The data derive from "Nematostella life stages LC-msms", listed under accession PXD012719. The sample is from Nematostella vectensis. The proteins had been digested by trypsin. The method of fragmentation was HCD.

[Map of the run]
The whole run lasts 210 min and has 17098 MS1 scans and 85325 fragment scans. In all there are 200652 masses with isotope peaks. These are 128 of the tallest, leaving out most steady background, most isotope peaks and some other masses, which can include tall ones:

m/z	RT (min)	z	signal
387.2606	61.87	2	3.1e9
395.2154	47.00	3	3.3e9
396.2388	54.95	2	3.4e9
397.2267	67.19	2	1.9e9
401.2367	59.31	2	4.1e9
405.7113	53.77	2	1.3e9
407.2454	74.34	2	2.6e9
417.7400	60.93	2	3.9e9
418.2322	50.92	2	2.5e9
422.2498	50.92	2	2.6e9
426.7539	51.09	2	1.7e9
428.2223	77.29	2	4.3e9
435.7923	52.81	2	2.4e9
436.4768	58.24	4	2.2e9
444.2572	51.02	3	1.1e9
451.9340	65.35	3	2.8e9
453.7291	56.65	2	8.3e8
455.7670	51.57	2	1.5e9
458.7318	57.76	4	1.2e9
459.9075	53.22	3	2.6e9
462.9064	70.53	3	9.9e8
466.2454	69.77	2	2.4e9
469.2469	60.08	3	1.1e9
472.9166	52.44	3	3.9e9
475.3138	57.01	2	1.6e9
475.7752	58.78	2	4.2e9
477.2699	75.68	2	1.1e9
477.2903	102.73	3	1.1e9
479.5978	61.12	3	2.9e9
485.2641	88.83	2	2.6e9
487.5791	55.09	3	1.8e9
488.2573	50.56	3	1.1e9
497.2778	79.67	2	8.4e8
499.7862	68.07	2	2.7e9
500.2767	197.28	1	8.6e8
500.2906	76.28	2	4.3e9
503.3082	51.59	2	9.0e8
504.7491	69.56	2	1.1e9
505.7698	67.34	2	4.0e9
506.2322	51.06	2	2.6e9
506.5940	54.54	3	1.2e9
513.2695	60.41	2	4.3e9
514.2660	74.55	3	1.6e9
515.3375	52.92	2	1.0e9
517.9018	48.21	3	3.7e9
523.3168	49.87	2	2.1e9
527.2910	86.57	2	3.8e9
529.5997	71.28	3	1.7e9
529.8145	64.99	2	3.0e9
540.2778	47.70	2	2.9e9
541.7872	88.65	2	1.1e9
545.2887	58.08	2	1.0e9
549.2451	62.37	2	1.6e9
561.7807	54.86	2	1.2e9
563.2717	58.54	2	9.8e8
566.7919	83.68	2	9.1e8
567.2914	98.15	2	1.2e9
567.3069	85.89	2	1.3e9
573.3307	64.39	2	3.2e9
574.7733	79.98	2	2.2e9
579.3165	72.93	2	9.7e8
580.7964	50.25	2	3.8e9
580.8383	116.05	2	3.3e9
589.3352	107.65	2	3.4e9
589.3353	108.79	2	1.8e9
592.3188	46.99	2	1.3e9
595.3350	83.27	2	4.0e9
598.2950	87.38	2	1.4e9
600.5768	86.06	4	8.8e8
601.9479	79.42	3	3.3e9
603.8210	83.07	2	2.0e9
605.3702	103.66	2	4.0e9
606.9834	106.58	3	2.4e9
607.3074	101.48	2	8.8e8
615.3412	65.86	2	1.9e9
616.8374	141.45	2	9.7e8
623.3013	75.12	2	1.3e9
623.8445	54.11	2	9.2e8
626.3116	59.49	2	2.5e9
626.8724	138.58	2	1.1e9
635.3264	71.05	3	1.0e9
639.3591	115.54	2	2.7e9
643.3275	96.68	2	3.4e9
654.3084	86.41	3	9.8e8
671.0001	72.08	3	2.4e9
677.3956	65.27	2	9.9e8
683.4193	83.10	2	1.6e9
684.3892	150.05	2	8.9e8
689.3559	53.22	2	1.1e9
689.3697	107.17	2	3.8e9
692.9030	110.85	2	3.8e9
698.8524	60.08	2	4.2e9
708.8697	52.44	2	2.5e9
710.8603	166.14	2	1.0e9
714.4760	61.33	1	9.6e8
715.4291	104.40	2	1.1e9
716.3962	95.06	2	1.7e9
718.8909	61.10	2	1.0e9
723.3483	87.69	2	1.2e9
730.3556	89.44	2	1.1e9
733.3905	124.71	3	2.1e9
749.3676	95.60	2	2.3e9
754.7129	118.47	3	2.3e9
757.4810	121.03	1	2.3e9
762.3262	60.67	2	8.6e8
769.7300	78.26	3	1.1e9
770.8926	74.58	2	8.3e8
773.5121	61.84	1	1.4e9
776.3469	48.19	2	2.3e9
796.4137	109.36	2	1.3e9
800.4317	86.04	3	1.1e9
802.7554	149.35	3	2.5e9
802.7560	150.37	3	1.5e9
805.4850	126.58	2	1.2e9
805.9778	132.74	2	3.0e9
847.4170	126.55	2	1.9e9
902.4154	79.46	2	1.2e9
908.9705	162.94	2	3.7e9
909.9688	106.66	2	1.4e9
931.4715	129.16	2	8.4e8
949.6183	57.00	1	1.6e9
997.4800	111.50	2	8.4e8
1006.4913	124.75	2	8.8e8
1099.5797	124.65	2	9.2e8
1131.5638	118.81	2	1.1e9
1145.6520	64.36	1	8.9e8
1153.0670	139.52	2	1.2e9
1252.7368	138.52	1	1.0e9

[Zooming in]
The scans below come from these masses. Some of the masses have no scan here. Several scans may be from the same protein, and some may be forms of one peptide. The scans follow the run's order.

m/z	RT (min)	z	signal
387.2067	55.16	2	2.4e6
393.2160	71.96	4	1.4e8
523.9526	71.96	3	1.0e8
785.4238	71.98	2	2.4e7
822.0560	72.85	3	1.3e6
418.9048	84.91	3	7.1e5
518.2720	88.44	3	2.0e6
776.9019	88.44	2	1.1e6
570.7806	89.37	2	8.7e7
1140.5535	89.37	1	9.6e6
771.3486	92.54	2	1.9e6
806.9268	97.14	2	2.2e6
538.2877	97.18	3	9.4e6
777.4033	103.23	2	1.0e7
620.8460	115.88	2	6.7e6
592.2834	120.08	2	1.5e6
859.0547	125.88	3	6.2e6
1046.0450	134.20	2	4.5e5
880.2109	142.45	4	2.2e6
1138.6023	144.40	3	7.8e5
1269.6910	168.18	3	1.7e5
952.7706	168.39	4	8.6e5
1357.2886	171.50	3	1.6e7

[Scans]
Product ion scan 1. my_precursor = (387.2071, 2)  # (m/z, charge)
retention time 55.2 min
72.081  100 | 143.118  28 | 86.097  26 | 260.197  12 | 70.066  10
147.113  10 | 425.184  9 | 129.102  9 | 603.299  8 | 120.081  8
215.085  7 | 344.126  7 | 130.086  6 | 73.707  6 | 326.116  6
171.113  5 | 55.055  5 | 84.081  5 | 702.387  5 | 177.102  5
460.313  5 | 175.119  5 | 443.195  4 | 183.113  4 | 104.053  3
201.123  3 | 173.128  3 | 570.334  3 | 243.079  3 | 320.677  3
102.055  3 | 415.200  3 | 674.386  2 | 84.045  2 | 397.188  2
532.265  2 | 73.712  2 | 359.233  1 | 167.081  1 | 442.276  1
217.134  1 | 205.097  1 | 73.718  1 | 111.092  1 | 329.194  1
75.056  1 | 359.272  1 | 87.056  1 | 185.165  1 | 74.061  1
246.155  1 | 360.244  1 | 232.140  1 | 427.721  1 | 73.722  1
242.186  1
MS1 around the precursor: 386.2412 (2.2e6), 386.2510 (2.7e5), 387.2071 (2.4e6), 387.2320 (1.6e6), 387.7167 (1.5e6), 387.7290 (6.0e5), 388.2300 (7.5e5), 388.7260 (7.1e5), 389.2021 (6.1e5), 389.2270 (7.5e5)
Explained peaks: y1 (175.119) | y2 (232.140) | y4 (532.265) | y5 (603.299) | b2 (171.113) | a2 (143.118) | imm(L/I) (86.097) | imm(N) (87.056)
Plausible peptides:
- GIANWGR (0.95)
From: Cytochrome b-c1 complex subunit 8 (NEMVEDRAFT_v1g236959, A7S636)

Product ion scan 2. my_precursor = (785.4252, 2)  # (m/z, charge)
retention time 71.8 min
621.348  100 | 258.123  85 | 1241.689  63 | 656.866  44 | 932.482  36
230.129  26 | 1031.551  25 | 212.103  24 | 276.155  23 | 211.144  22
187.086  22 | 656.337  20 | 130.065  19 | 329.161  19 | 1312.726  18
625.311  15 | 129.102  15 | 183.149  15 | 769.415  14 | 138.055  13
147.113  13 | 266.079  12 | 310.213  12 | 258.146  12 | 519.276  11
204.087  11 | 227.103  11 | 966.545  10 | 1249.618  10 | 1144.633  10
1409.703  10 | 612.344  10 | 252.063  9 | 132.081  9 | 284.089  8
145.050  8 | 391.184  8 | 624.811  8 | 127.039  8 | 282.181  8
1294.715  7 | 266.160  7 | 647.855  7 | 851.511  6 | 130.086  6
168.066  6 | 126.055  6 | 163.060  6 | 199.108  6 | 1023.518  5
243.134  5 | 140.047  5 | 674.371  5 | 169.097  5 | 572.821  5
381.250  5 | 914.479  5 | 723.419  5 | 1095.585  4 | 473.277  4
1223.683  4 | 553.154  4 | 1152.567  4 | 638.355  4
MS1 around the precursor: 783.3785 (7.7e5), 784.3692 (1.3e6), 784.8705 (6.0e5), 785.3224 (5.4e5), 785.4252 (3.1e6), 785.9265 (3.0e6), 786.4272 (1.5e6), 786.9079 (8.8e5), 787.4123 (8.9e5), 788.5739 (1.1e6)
Explained peaks: y1 (147.113) | y2 (276.155) | y3 (391.184) | y4 (519.276) | y5 (656.337) | y6 (769.415) | y7 (932.482) | y8 (1031.551) | y9 (1144.633) | y9^2 (572.821) | y10 (1241.689) | y10^2 (621.348) | y11 (1312.726) | y11^2 (656.866) | b2 (258.123) | b3 (329.161) | b11^2 (647.855) | y1-18 (129.102) | y1-17 (130.086) | y2-18 (258.146) | y7-18 (914.479) | y10-18 (1223.683) | y10-18^2 (612.344) | a2 (230.129) | AP internal (169.097) | PL-28 internal (183.149) | PL internal (211.144) | HK internal (266.160) | APL internal (282.181) | PLV internal (310.213) | APLV internal (381.250) | PLVY internal (473.277) | PLVYLH internal (723.419)
Plausible peptides:
- AWAPLVYLHKDEK (0.99)
From: Peptidoglycan binding-like domain-containing protein (NEMVEDRAFT_v1g214361, A7SM14)

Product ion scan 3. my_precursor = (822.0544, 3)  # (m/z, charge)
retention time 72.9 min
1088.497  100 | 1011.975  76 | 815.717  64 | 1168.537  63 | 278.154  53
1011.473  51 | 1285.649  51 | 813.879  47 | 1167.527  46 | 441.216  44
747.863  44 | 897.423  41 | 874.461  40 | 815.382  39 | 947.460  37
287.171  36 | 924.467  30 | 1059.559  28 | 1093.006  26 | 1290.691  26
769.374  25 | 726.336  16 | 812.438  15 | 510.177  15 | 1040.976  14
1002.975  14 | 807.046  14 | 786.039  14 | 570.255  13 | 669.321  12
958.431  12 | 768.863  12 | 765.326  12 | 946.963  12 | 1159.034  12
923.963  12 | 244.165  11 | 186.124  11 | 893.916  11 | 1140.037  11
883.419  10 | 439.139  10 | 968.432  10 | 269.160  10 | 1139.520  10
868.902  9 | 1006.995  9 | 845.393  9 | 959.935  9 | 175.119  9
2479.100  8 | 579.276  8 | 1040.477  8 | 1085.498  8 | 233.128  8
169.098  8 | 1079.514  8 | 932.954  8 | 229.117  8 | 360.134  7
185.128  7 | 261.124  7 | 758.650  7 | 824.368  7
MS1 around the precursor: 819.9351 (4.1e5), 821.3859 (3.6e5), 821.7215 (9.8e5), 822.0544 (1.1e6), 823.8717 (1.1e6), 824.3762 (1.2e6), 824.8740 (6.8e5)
Explained peaks: y2 (278.154) | y3 (441.216) | y4 (570.255) | y5 (669.321) | y13^2 (747.863) | y15^2 (893.916) | y16^2 (958.431) | y18^2 (1088.497) | y20^2 (1167.527) | b2 (186.124) | b3 (287.171) | b8 (968.432) | b13^2 (768.863) | b16^2 (897.423) | b17^2 (946.963) | b18^2 (1011.473) | b19^2 (1093.006) | y2-17 (261.124) | y20-17^2 (1159.034) | b2-17 (169.098) | b3-18 (269.160) | b18-17^2 (1002.975) | precursor-18^3 (815.382) | precursor-17^3 (815.717) | VE internal (229.117) | b17^2+i (947.460) | b18^2+i (1011.975)
Plausible peptides:
- KGTPYEYEGPREESGIVEYMK selected as M+2 (0.99)
From: Protein disulfide-isomerase (NEMVEDRAFT_v1g193399, A7STM8)

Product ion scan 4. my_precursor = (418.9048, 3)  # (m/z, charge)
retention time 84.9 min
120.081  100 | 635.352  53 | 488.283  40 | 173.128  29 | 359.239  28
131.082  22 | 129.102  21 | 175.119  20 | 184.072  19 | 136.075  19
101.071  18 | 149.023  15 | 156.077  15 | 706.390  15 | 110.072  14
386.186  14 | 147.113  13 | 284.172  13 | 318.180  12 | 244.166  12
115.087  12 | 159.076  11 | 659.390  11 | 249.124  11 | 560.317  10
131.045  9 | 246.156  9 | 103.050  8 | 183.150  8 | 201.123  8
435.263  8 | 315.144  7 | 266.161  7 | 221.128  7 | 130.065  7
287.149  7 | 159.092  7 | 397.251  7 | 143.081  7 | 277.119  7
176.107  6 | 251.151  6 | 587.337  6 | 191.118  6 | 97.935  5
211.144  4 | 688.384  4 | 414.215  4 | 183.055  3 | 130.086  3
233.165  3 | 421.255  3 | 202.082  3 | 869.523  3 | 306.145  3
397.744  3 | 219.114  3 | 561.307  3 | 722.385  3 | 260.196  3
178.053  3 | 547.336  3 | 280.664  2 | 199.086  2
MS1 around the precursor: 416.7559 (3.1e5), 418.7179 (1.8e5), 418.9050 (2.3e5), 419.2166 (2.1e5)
Explained peaks: y1 (147.113) | y2 (284.172) | y3 (397.251) | y4 (560.317) | y4^2 (280.664) | y5 (659.390) | y7 (869.523) | y7^2 (435.263) | b2 (315.144) | b3 (386.186) | y1-18 (129.102) | y1-17 (130.086) | y2-18 (266.161) | a1 (101.071) | a2 (287.149) | YLH internal (414.215) | imm(H) (110.072) | imm(Y) (136.075) | imm(W) (159.092)
Plausible peptides:
- [Carbamidomethyl]-AWAPLVYLHK (0.70)
From: Peptidoglycan binding-like domain-containing protein (NEMVEDRAFT_v1g214361, A7SM14), if the peptide is right

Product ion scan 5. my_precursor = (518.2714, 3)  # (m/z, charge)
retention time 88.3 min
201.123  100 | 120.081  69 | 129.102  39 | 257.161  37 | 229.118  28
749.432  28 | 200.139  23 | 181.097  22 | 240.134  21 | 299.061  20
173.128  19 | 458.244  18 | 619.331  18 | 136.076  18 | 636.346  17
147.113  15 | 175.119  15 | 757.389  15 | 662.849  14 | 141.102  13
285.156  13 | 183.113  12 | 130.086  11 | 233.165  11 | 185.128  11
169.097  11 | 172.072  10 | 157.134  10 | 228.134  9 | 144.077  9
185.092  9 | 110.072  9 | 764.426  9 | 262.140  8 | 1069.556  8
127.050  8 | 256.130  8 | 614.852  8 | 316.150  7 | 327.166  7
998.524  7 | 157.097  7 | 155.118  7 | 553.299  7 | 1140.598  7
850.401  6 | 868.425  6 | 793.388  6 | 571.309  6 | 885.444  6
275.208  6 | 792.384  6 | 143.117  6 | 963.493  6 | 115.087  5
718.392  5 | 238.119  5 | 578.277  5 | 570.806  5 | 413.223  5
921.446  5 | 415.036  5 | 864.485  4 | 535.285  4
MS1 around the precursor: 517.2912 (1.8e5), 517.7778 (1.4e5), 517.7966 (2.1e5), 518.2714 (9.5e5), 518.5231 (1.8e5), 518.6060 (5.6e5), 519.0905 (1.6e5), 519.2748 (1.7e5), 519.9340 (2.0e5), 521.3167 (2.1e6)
Explained peaks: y1 (147.113) | y2 (262.140) | y4 (553.299) | y6 (757.389) | y7 (885.444) | y8 (998.524) | y9 (1069.556) | y9^2 (535.285) | y10 (1140.598) | y10^2 (570.806) | y11^2 (619.331) | y11^3 (413.223) | y12^2 (662.849) | b2 (229.118) | b3 (316.150) | y1-18 (129.102) | y1-17 (130.086) | y7-17 (868.425) | a2 (201.123) | PA-28 internal (141.102) | SP-28 internal (157.097) | AL-28 internal (157.134) | PA internal (169.097) | SP internal (185.092) | AL internal (185.128) | SPA-18 internal (238.119) | PAA internal (240.134) | SPA internal (256.130) | SPAA internal (327.166) | imm(F) (120.081) | imm(Y) (136.076) | y10^2+i (571.309)
Plausible peptides:
- DLSPAALQGFYKDK (0.99)
From: Protein disulfide-isomerase (NEMVEDRAFT_v1g193399, A7STM8)

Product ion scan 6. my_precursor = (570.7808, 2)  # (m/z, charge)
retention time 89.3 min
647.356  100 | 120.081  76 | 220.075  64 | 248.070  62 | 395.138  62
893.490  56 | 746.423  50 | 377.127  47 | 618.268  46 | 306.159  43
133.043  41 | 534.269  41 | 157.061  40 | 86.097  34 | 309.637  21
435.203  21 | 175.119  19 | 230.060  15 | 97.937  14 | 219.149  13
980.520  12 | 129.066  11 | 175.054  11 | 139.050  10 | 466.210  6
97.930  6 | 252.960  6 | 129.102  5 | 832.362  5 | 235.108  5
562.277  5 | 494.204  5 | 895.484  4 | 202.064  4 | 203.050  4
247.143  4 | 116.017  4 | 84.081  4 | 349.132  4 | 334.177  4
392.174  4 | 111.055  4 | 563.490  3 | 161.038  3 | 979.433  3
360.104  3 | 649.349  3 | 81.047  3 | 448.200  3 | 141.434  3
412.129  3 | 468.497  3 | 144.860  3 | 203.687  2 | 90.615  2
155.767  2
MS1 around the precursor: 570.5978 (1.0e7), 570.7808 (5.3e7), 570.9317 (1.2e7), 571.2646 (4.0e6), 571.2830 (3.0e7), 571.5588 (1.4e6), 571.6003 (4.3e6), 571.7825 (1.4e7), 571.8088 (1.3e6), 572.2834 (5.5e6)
Explained peaks: y1 (175.119) | y2 (306.159) | y3 (435.203) | y4 (534.269) | y5 (647.356) | y6 (746.423) | y7 (893.490) | y8 (980.520) | b2 (248.070) | b3 (395.138) | b4 (494.204) | b2-18 (230.060) | b3-18 (377.127) | a1 (133.043) | a2 (220.075) | a4 (466.210) | FV-28 internal (219.149) | SF internal (235.108) | FV internal (247.143) | SFV internal (334.177) | imm(L/I) (86.097) | imm(F) (120.081)
Plausible peptides:
- C[Carbamidomethyl]SFVLVEMR (0.99)
From: Peptidoglycan binding-like domain-containing protein (NEMVEDRAFT_v1g214361, A7SM14)

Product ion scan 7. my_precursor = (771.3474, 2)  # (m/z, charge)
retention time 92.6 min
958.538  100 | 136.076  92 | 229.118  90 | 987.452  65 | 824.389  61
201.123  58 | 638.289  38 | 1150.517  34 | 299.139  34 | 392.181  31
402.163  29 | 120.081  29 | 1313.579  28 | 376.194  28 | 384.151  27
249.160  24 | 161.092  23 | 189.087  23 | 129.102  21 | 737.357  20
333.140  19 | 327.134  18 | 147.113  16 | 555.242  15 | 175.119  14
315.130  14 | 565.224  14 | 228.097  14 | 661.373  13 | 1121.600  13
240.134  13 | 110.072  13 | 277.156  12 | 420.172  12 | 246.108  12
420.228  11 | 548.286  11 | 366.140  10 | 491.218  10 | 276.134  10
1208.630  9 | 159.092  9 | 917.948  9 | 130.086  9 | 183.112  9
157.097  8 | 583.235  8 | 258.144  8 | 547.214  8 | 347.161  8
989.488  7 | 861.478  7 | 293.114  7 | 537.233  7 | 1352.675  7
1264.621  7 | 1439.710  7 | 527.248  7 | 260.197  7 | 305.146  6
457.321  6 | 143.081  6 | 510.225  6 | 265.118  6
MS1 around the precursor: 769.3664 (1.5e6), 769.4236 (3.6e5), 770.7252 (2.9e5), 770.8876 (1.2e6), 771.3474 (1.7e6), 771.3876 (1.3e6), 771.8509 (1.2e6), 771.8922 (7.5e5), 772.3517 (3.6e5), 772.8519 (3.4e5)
Explained peaks: y1 (175.119) | y3 (376.194) | y4 (491.218) | y5 (638.289) | y6 (737.357) | y7 (824.389) | y8 (987.452) | y9 (1150.517) | y10 (1313.579) | b2 (229.118) | b3 (392.181) | b4 (555.242) | b4-18 (537.233) | a2 (201.123) | a4 (527.248) | EY-28 internal (265.118) | EY internal (293.114) | YY-28 internal (299.139) | YY internal (327.134) | imm(F) (120.081) | imm(Y) (136.076)
Plausible peptides:
- VEYYYSVFDSNR (0.99)
From: Nuclear transport factor 2 (NEMVEDRAFT_v1g111102, A7SAM4)

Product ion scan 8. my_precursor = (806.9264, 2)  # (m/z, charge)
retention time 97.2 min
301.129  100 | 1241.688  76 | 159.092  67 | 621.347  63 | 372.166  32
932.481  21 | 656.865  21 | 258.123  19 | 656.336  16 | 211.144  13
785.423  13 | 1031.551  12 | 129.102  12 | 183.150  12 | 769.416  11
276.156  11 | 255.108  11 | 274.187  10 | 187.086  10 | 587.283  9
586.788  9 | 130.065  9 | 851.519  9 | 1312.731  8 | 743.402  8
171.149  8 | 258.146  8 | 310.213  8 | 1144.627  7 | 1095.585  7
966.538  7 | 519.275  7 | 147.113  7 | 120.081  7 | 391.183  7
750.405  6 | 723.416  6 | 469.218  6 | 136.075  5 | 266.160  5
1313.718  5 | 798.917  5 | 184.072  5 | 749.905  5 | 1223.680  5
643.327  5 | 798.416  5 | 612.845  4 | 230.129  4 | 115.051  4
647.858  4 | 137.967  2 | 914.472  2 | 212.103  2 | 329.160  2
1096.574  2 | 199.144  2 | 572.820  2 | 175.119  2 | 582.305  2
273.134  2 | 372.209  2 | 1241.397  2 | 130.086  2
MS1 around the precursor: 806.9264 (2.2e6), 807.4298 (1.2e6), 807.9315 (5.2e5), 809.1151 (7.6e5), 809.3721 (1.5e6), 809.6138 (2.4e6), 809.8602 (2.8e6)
Relative to scan 2, the neutral mass is about 43.00 Da heavier. Recurring here: that scan's y7, y8, y9, y9^2, y10, y10^2, y11 and y11^2. Moved by the same mass: that scan's b2 to 301.129, b3 to 372.166.
Explained peaks: y1 (147.113) | y2 (276.156) | y3 (391.183) | y4 (519.275) | y5 (656.336) | y6 (769.416) | y7 (932.481) | y8 (1031.551) | y9 (1144.627) | y9^2 (572.820) | y10 (1241.688) | y10^2 (621.347) | y11 (1312.731) | y11^2 (656.865) | y12^2 (749.905) | b1 (115.051) | b2 (301.129) | b3 (372.166) | b4 (469.218) | b5 (582.305) | y1-18 (129.102) | y1-17 (130.086) | y2-18 (258.146) | y7-18 (914.472) | y10-18 (1223.680) | y11-18^2 (647.858) | a2 (273.134) | precursor-17^2 (798.416) | PL-28 internal (183.150) | PL internal (211.144) | WA-28 internal (230.129) | WA internal (258.123) | HK internal (266.160) | PLV internal (310.213) | PLVYLH internal (723.416) | imm(Y) (136.075) | imm(W) (159.092) | y12^2+i (750.405) | precursor-17^2+i (798.917)
Plausible peptides:
- [Carbamyl]-AWAPLVYLHKDEK (0.85)
From: Peptidoglycan binding-like domain-containing protein (NEMVEDRAFT_v1g214361, A7SM14)

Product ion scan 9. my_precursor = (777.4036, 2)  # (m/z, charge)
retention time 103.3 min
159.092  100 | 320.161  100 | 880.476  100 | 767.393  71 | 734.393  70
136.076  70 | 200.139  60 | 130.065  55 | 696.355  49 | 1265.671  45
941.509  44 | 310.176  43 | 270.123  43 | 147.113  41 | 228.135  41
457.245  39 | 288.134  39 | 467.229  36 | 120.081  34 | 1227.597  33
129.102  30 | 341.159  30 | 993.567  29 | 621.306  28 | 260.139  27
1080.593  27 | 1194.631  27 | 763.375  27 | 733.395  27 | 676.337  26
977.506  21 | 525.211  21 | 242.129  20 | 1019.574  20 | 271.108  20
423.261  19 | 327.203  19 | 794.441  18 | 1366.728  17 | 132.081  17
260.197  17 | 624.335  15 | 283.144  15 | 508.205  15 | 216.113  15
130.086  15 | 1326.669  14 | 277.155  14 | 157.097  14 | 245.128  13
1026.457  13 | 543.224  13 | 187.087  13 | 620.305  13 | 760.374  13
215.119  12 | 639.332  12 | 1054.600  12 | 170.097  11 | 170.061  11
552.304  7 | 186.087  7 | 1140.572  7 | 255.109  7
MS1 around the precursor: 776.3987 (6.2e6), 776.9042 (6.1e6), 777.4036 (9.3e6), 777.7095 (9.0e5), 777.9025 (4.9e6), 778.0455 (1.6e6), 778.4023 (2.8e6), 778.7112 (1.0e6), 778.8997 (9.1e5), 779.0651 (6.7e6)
Explained peaks: y5 (676.337) | y6 (763.375) | y8 (977.506) | y9 (1140.572) | y10 (1227.597) | y11 (1326.669) | b2 (228.135) | b3 (327.203) | b3-17 (310.176) | a2 (200.139) | imm(F) (120.081) | imm(Y) (136.076)
Plausible peptides:
- NIVSYTLSPFEQR (0.90)
From: Cytochrome b-c1 complex subunit 8 (NEMVEDRAFT_v1g236959, A7S636)
Apparently also in the isolation window: WTANSILAGSEYLK/2 at m/z 776.90, with y1 (147.113) | y2 (260.197) | b2 (288.134) | y3 (423.261) | y4 (552.304) | y5 (639.332) | y6 (696.355) | y7 (767.393) | y8 (880.476) | y9 (993.567) | y10 (1080.593) | y11 (1194.631) | y12 (1265.671) | y13 (1366.728)

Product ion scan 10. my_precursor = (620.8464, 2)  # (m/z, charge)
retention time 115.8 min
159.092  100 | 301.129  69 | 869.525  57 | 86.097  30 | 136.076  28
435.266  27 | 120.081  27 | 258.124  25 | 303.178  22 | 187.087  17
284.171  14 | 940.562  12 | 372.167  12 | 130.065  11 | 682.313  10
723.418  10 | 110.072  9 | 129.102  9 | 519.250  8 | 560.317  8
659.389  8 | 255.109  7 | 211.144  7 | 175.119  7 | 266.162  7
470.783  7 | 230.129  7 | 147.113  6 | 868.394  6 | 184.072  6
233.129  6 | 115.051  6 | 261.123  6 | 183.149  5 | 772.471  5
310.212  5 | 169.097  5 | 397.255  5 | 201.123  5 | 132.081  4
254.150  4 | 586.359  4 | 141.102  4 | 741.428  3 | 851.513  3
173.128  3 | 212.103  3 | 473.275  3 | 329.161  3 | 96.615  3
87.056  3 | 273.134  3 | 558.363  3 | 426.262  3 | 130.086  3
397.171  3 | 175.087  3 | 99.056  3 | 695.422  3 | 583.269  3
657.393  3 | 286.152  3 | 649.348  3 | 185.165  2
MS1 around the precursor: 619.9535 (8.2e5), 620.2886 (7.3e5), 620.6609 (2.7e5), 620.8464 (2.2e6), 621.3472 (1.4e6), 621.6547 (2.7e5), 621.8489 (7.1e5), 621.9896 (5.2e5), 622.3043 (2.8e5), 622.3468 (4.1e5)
Against scan 8, the neutral mass is about 372.16 Da lighter. The peaks in common include scan 8's b1, b2, b3 and y1. Shifted by that mass: that scan's y5 to 284.171 (y2 here), y6 to 397.255 (y3 here), y7 to 560.317 (y4 here), y8 to 659.389 (y5 here), y9 to 772.471 (y6 here).
Explained peaks: y1 (147.113) | y2 (284.171) | y3 (397.255) | y4 (560.317) | y5 (659.389) | y6 (772.471) | y7 (869.525) | y7^2 (435.266) | y8 (940.562) | y8^2 (470.783) | b1 (115.051) | b2 (301.129) | b3 (372.167) | y1-18 (129.102) | y1-17 (130.086) | y2-18 (266.162) | a1 (87.056) | a2 (273.134) | AP-28 internal (141.102) | AP internal (169.097) | PL-28 internal (183.149) | PL internal (211.144) | WA-28 internal (230.129) | WA internal (258.124) | PLV internal (310.212) | PLVY internal (473.275) | PLVYL internal (586.359) | PLVYLH internal (723.418) | imm(L/I) (86.097) | imm(H) (110.072) | imm(Y) (136.076) | imm(W) (159.092)
Plausible peptides:
- [Carbamyl]-AWAPLVYLHK (0.85)
From: Peptidoglycan binding-like domain-containing protein (NEMVEDRAFT_v1g214361, A7SM14)

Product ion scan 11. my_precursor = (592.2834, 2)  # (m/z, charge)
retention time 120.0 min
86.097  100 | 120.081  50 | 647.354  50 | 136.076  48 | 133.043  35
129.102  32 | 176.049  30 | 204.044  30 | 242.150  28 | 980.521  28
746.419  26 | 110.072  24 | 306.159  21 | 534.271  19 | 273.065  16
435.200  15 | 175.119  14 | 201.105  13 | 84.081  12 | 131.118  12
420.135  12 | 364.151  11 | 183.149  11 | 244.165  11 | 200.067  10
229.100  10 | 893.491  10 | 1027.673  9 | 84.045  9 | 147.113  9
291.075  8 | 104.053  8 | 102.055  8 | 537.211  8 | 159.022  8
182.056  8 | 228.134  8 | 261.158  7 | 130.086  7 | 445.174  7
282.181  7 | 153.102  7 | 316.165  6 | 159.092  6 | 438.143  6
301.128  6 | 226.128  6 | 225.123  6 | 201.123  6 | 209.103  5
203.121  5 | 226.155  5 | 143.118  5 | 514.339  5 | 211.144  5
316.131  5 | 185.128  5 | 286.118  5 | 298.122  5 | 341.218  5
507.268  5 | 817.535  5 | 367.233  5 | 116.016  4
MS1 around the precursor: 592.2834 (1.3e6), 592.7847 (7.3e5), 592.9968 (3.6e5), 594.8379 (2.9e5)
Relative to scan 6, the neutral mass is about 43.01 Da heavier. Shared peaks include that scan's y1, y2, y3, y4, y5, y6, y7 and y8. Shifted by that mass: scan 6's b2 to 291.075, b3 to 438.143, b4 to 537.211.
Explained peaks: y1 (175.119) | y2 (306.159) | y3 (435.200) | y4 (534.271) | y5 (647.354) | y6 (746.419) | y7 (893.491) | y8 (980.521) | b1 (204.044) | b2 (291.075) | b3 (438.143) | b4 (537.211) | b2-18 (273.065) | b3-18 (420.135) | a1 (176.049) | imm(E-18) (84.045) | imm(L/I) (86.097) | imm(E) (102.055) | imm(M) (104.053) | imm(F) (120.081) | imm(C(cam)) (133.043)
Plausible peptides:
- [Carbamyl]-C[Carbamidomethyl]SFVLVEMR (0.90)
From: Peptidoglycan binding-like domain-containing protein (NEMVEDRAFT_v1g214361, A7SM14)

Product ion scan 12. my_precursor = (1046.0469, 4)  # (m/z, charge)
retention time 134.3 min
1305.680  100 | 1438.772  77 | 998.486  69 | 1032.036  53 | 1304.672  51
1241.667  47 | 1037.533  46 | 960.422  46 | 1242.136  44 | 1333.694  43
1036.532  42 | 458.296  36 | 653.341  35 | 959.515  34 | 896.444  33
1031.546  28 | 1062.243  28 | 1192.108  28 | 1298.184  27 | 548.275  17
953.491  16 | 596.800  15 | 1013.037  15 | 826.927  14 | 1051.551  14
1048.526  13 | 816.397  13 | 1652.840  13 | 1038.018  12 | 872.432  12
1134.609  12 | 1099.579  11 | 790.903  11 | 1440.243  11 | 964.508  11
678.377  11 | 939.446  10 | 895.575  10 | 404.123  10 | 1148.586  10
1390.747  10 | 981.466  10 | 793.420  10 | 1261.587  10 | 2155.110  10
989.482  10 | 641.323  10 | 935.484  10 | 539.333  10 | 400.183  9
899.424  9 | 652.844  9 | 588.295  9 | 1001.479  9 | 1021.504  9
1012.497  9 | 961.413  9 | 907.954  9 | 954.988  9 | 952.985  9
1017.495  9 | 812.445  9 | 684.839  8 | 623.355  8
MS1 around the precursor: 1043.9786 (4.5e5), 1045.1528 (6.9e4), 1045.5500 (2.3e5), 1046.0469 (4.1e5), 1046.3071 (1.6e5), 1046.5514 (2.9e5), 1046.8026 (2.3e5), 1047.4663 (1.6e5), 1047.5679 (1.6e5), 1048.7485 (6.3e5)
Explained peaks: y4 (458.296) | y6 (678.377) | y20^2 (1134.609) | y21^2 (1192.108) | y23^2 (1298.184) | y24^2 (1333.694) | y26^2 (1438.772) | y26^3 (959.515) | b4 (400.183) | b6 (641.323) | b9 (998.486) | b10^2 (548.275) | b11^2 (596.800) | b12 (1305.680) | b12^2 (653.341) | b9-17 (981.466) | b11-17^2 (588.295)
Plausible peptides:
- AAQELQKNDPPIPLAIVDATIESELAQKYEVQGYPTLK (0.90)
From: Protein disulfide-isomerase (NEMVEDRAFT_v1g193399, A7STM8)

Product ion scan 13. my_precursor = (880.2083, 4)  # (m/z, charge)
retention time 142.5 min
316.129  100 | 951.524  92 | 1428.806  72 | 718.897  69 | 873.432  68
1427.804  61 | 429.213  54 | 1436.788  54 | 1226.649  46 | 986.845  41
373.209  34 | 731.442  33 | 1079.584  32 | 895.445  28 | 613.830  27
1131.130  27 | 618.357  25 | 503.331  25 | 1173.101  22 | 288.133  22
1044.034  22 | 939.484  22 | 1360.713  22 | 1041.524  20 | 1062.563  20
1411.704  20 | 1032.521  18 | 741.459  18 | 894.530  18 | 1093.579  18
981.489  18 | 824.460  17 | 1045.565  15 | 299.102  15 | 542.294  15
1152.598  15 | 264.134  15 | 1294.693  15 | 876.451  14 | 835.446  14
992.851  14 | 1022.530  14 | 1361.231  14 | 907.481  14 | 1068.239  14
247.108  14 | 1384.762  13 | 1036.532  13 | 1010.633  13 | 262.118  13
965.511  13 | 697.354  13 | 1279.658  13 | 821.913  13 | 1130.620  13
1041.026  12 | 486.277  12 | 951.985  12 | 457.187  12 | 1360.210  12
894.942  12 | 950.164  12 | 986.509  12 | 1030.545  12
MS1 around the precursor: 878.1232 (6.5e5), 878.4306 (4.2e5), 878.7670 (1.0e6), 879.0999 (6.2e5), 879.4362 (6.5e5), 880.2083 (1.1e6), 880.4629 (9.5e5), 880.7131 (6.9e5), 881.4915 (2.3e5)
Explained peaks: nothing assigned
Plausible peptides: no reliable match

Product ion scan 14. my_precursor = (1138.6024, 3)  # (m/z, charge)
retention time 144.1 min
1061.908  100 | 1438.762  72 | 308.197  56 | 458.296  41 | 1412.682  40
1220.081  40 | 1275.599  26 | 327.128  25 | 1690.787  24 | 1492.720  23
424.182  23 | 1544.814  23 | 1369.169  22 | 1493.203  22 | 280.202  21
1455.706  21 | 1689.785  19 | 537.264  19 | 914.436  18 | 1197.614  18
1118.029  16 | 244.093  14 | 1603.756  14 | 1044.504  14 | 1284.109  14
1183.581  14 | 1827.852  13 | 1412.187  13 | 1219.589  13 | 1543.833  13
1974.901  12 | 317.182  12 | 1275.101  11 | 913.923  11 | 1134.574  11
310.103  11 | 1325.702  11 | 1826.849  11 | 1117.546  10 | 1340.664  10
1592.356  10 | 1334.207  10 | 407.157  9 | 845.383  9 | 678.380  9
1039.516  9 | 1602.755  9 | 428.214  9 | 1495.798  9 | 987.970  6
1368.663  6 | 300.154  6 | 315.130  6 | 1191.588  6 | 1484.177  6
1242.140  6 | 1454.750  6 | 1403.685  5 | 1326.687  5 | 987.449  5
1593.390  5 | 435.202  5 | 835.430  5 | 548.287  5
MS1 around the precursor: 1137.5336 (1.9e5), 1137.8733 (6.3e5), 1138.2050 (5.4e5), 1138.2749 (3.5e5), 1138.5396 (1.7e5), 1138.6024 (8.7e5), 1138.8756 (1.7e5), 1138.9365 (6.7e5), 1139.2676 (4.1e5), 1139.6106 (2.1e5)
Explained peaks: y4 (458.296) | y6 (678.380) | y10 (1197.614) | y11 (1325.702) | y26^2 (1438.762) | y28^2 (1543.833) | y29^2 (1592.356) | y29^3 (1061.908) | b3 (327.128) | b4 (424.182) | b5 (537.264) | y21-17^2 (1183.581) | b3-17 (310.103) | b4-17 (407.157) | PPI internal (308.197)
Plausible peptides:
- NDPPIPLAIVDATIESELAQKYEVQGYPTLK selected as M+1 (0.90)
From: Protein disulfide-isomerase (NEMVEDRAFT_v1g193399, A7STM8)

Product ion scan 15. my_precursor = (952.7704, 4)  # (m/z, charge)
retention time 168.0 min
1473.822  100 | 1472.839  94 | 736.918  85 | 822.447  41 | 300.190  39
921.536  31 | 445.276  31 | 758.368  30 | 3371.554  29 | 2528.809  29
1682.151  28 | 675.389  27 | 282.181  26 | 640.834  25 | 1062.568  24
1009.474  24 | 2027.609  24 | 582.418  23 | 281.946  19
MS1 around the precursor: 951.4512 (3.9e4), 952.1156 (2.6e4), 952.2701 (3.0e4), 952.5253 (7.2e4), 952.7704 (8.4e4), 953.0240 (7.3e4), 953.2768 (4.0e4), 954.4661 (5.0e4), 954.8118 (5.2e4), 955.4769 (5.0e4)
Explained peaks: y4 (445.276) | y6 (675.389) | y7 (822.447) | y8 (921.536) | y14 (1472.839) | y14^2 (736.918) | b3 (300.190) | b11^2 (640.834) | b3-18 (282.181)
Plausible peptides:
- LVSMPFQQVLHVITSQDAQPLPNGGIIVFVMGQLK selected as M+3 (0.55)
From: Nuclear transport factor 2 (NEMVEDRAFT_v1g111102, A7SAM4), if the peptide is right

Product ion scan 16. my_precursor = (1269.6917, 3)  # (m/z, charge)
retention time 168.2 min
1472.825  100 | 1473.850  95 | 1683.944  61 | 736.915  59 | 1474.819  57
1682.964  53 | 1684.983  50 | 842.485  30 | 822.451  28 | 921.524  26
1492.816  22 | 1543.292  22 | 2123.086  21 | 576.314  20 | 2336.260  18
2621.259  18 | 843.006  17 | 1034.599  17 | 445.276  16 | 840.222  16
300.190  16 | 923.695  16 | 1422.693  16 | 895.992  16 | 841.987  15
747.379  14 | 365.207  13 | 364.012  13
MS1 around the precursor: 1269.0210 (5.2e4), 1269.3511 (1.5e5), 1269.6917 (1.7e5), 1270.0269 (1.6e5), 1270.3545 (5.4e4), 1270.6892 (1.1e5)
Explained peaks: y4 (445.276) | y5 (576.314) | y7 (822.451) | y8 (921.524) | y9 (1034.599) | y14 (1472.825) | y14^2 (736.915) | y16 (1682.964) | y16^2 (841.987) | b3 (300.190) | b13 (1492.816) | b19 (2123.086) | b13-18 (1474.819) | y16^2+i (842.485)
Plausible peptides:
- LVSMPFQQVLHVITSQDAQPLPNGGIIVFVMGQLK selected as M+2 (0.90)
From: Nuclear transport factor 2 (NEMVEDRAFT_v1g111102, A7SAM4)

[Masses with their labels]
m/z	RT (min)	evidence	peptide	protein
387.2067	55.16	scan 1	GIANWGR	Cytochrome b-c1 complex subunit 8 (A7S636)
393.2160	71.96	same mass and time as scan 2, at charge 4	AWAPLVYLHKDEK	Peptidoglycan binding-like domain-containing protein (A7SM14)
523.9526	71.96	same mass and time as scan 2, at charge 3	AWAPLVYLHKDEK	Peptidoglycan binding-like domain-containing protein (A7SM14)
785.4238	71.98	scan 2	AWAPLVYLHKDEK	Peptidoglycan binding-like domain-containing protein (A7SM14)
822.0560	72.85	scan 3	KGTPYEYEGPREESGIVEYMK selected as M+2	Protein disulfide-isomerase (A7STM8)
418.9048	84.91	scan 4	[Carbamidomethyl]-AWAPLVYLHK (uncertain)	Peptidoglycan binding-like domain-containing protein (A7SM14), if the peptide is right
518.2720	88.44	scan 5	DLSPAALQGFYKDK	Protein disulfide-isomerase (A7STM8)
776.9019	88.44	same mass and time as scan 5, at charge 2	DLSPAALQGFYKDK	Protein disulfide-isomerase (A7STM8)
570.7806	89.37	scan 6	C[Carbamidomethyl]SFVLVEMR	Peptidoglycan binding-like domain-containing protein (A7SM14)
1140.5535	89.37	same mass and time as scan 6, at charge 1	C[Carbamidomethyl]SFVLVEMR	Peptidoglycan binding-like domain-containing protein (A7SM14)
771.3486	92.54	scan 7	VEYYYSVFDSNR	Nuclear transport factor 2 (A7SAM4)
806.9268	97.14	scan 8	[Carbamyl]-AWAPLVYLHKDEK	Peptidoglycan binding-like domain-containing protein (A7SM14)
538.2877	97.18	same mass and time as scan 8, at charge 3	[Carbamyl]-AWAPLVYLHKDEK	Peptidoglycan binding-like domain-containing protein (A7SM14)
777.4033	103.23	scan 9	NIVSYTLSPFEQR	Cytochrome b-c1 complex subunit 8 (A7S636)
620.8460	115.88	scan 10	[Carbamyl]-AWAPLVYLHK	Peptidoglycan binding-like domain-containing protein (A7SM14)
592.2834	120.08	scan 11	[Carbamyl]-C[Carbamidomethyl]SFVLVEMR	Peptidoglycan binding-like domain-containing protein (A7SM14)
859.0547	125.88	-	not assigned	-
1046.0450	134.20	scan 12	AAQELQKNDPPIPLAIVDATIESELAQKYEVQGYPTLK	Protein disulfide-isomerase (A7STM8)
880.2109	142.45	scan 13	not assigned	-
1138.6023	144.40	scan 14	NDPPIPLAIVDATIESELAQKYEVQGYPTLK selected as M+1	Protein disulfide-isomerase (A7STM8)
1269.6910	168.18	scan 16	LVSMPFQQVLHVITSQDAQPLPNGGIIVFVMGQLK selected as M+2	Nuclear transport factor 2 (A7SAM4)
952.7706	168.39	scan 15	LVSMPFQQVLHVITSQDAQPLPNGGIIVFVMGQLK selected as M+3 (uncertain)	Nuclear transport factor 2 (A7SAM4), if the peptide is right
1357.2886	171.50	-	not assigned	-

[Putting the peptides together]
- Scans 1 and 9: 2 peptides of Cytochrome b-c1 complex subunit 8 (NEMVEDRAFT_v1g236959, A7S636). These scans cover residues 14-26 and 34-40 of its 82 residues.
- Scans 2, 6, 8, 10 and 11: 3 peptides of Peptidoglycan binding-like domain-containing protein (NEMVEDRAFT_v1g214361, A7SM14). These scans cover residues 70-78 and 100-112 of its 348 residues. Scan 4 may belong here too.
- Scans 3, 5, 12 and 14: 4 peptides of Protein disulfide-isomerase (NEMVEDRAFT_v1g193399, A7STM8). These scans cover residues 144-164, 218-255 and 377-390 of its 646 residues.
- Scans 7 and 16: 2 peptides of Nuclear transport factor 2 (NEMVEDRAFT_v1g111102, A7SAM4). These scans cover residues 13-24 and 54-88 of its 125 residues. Scan 15 may belong here too.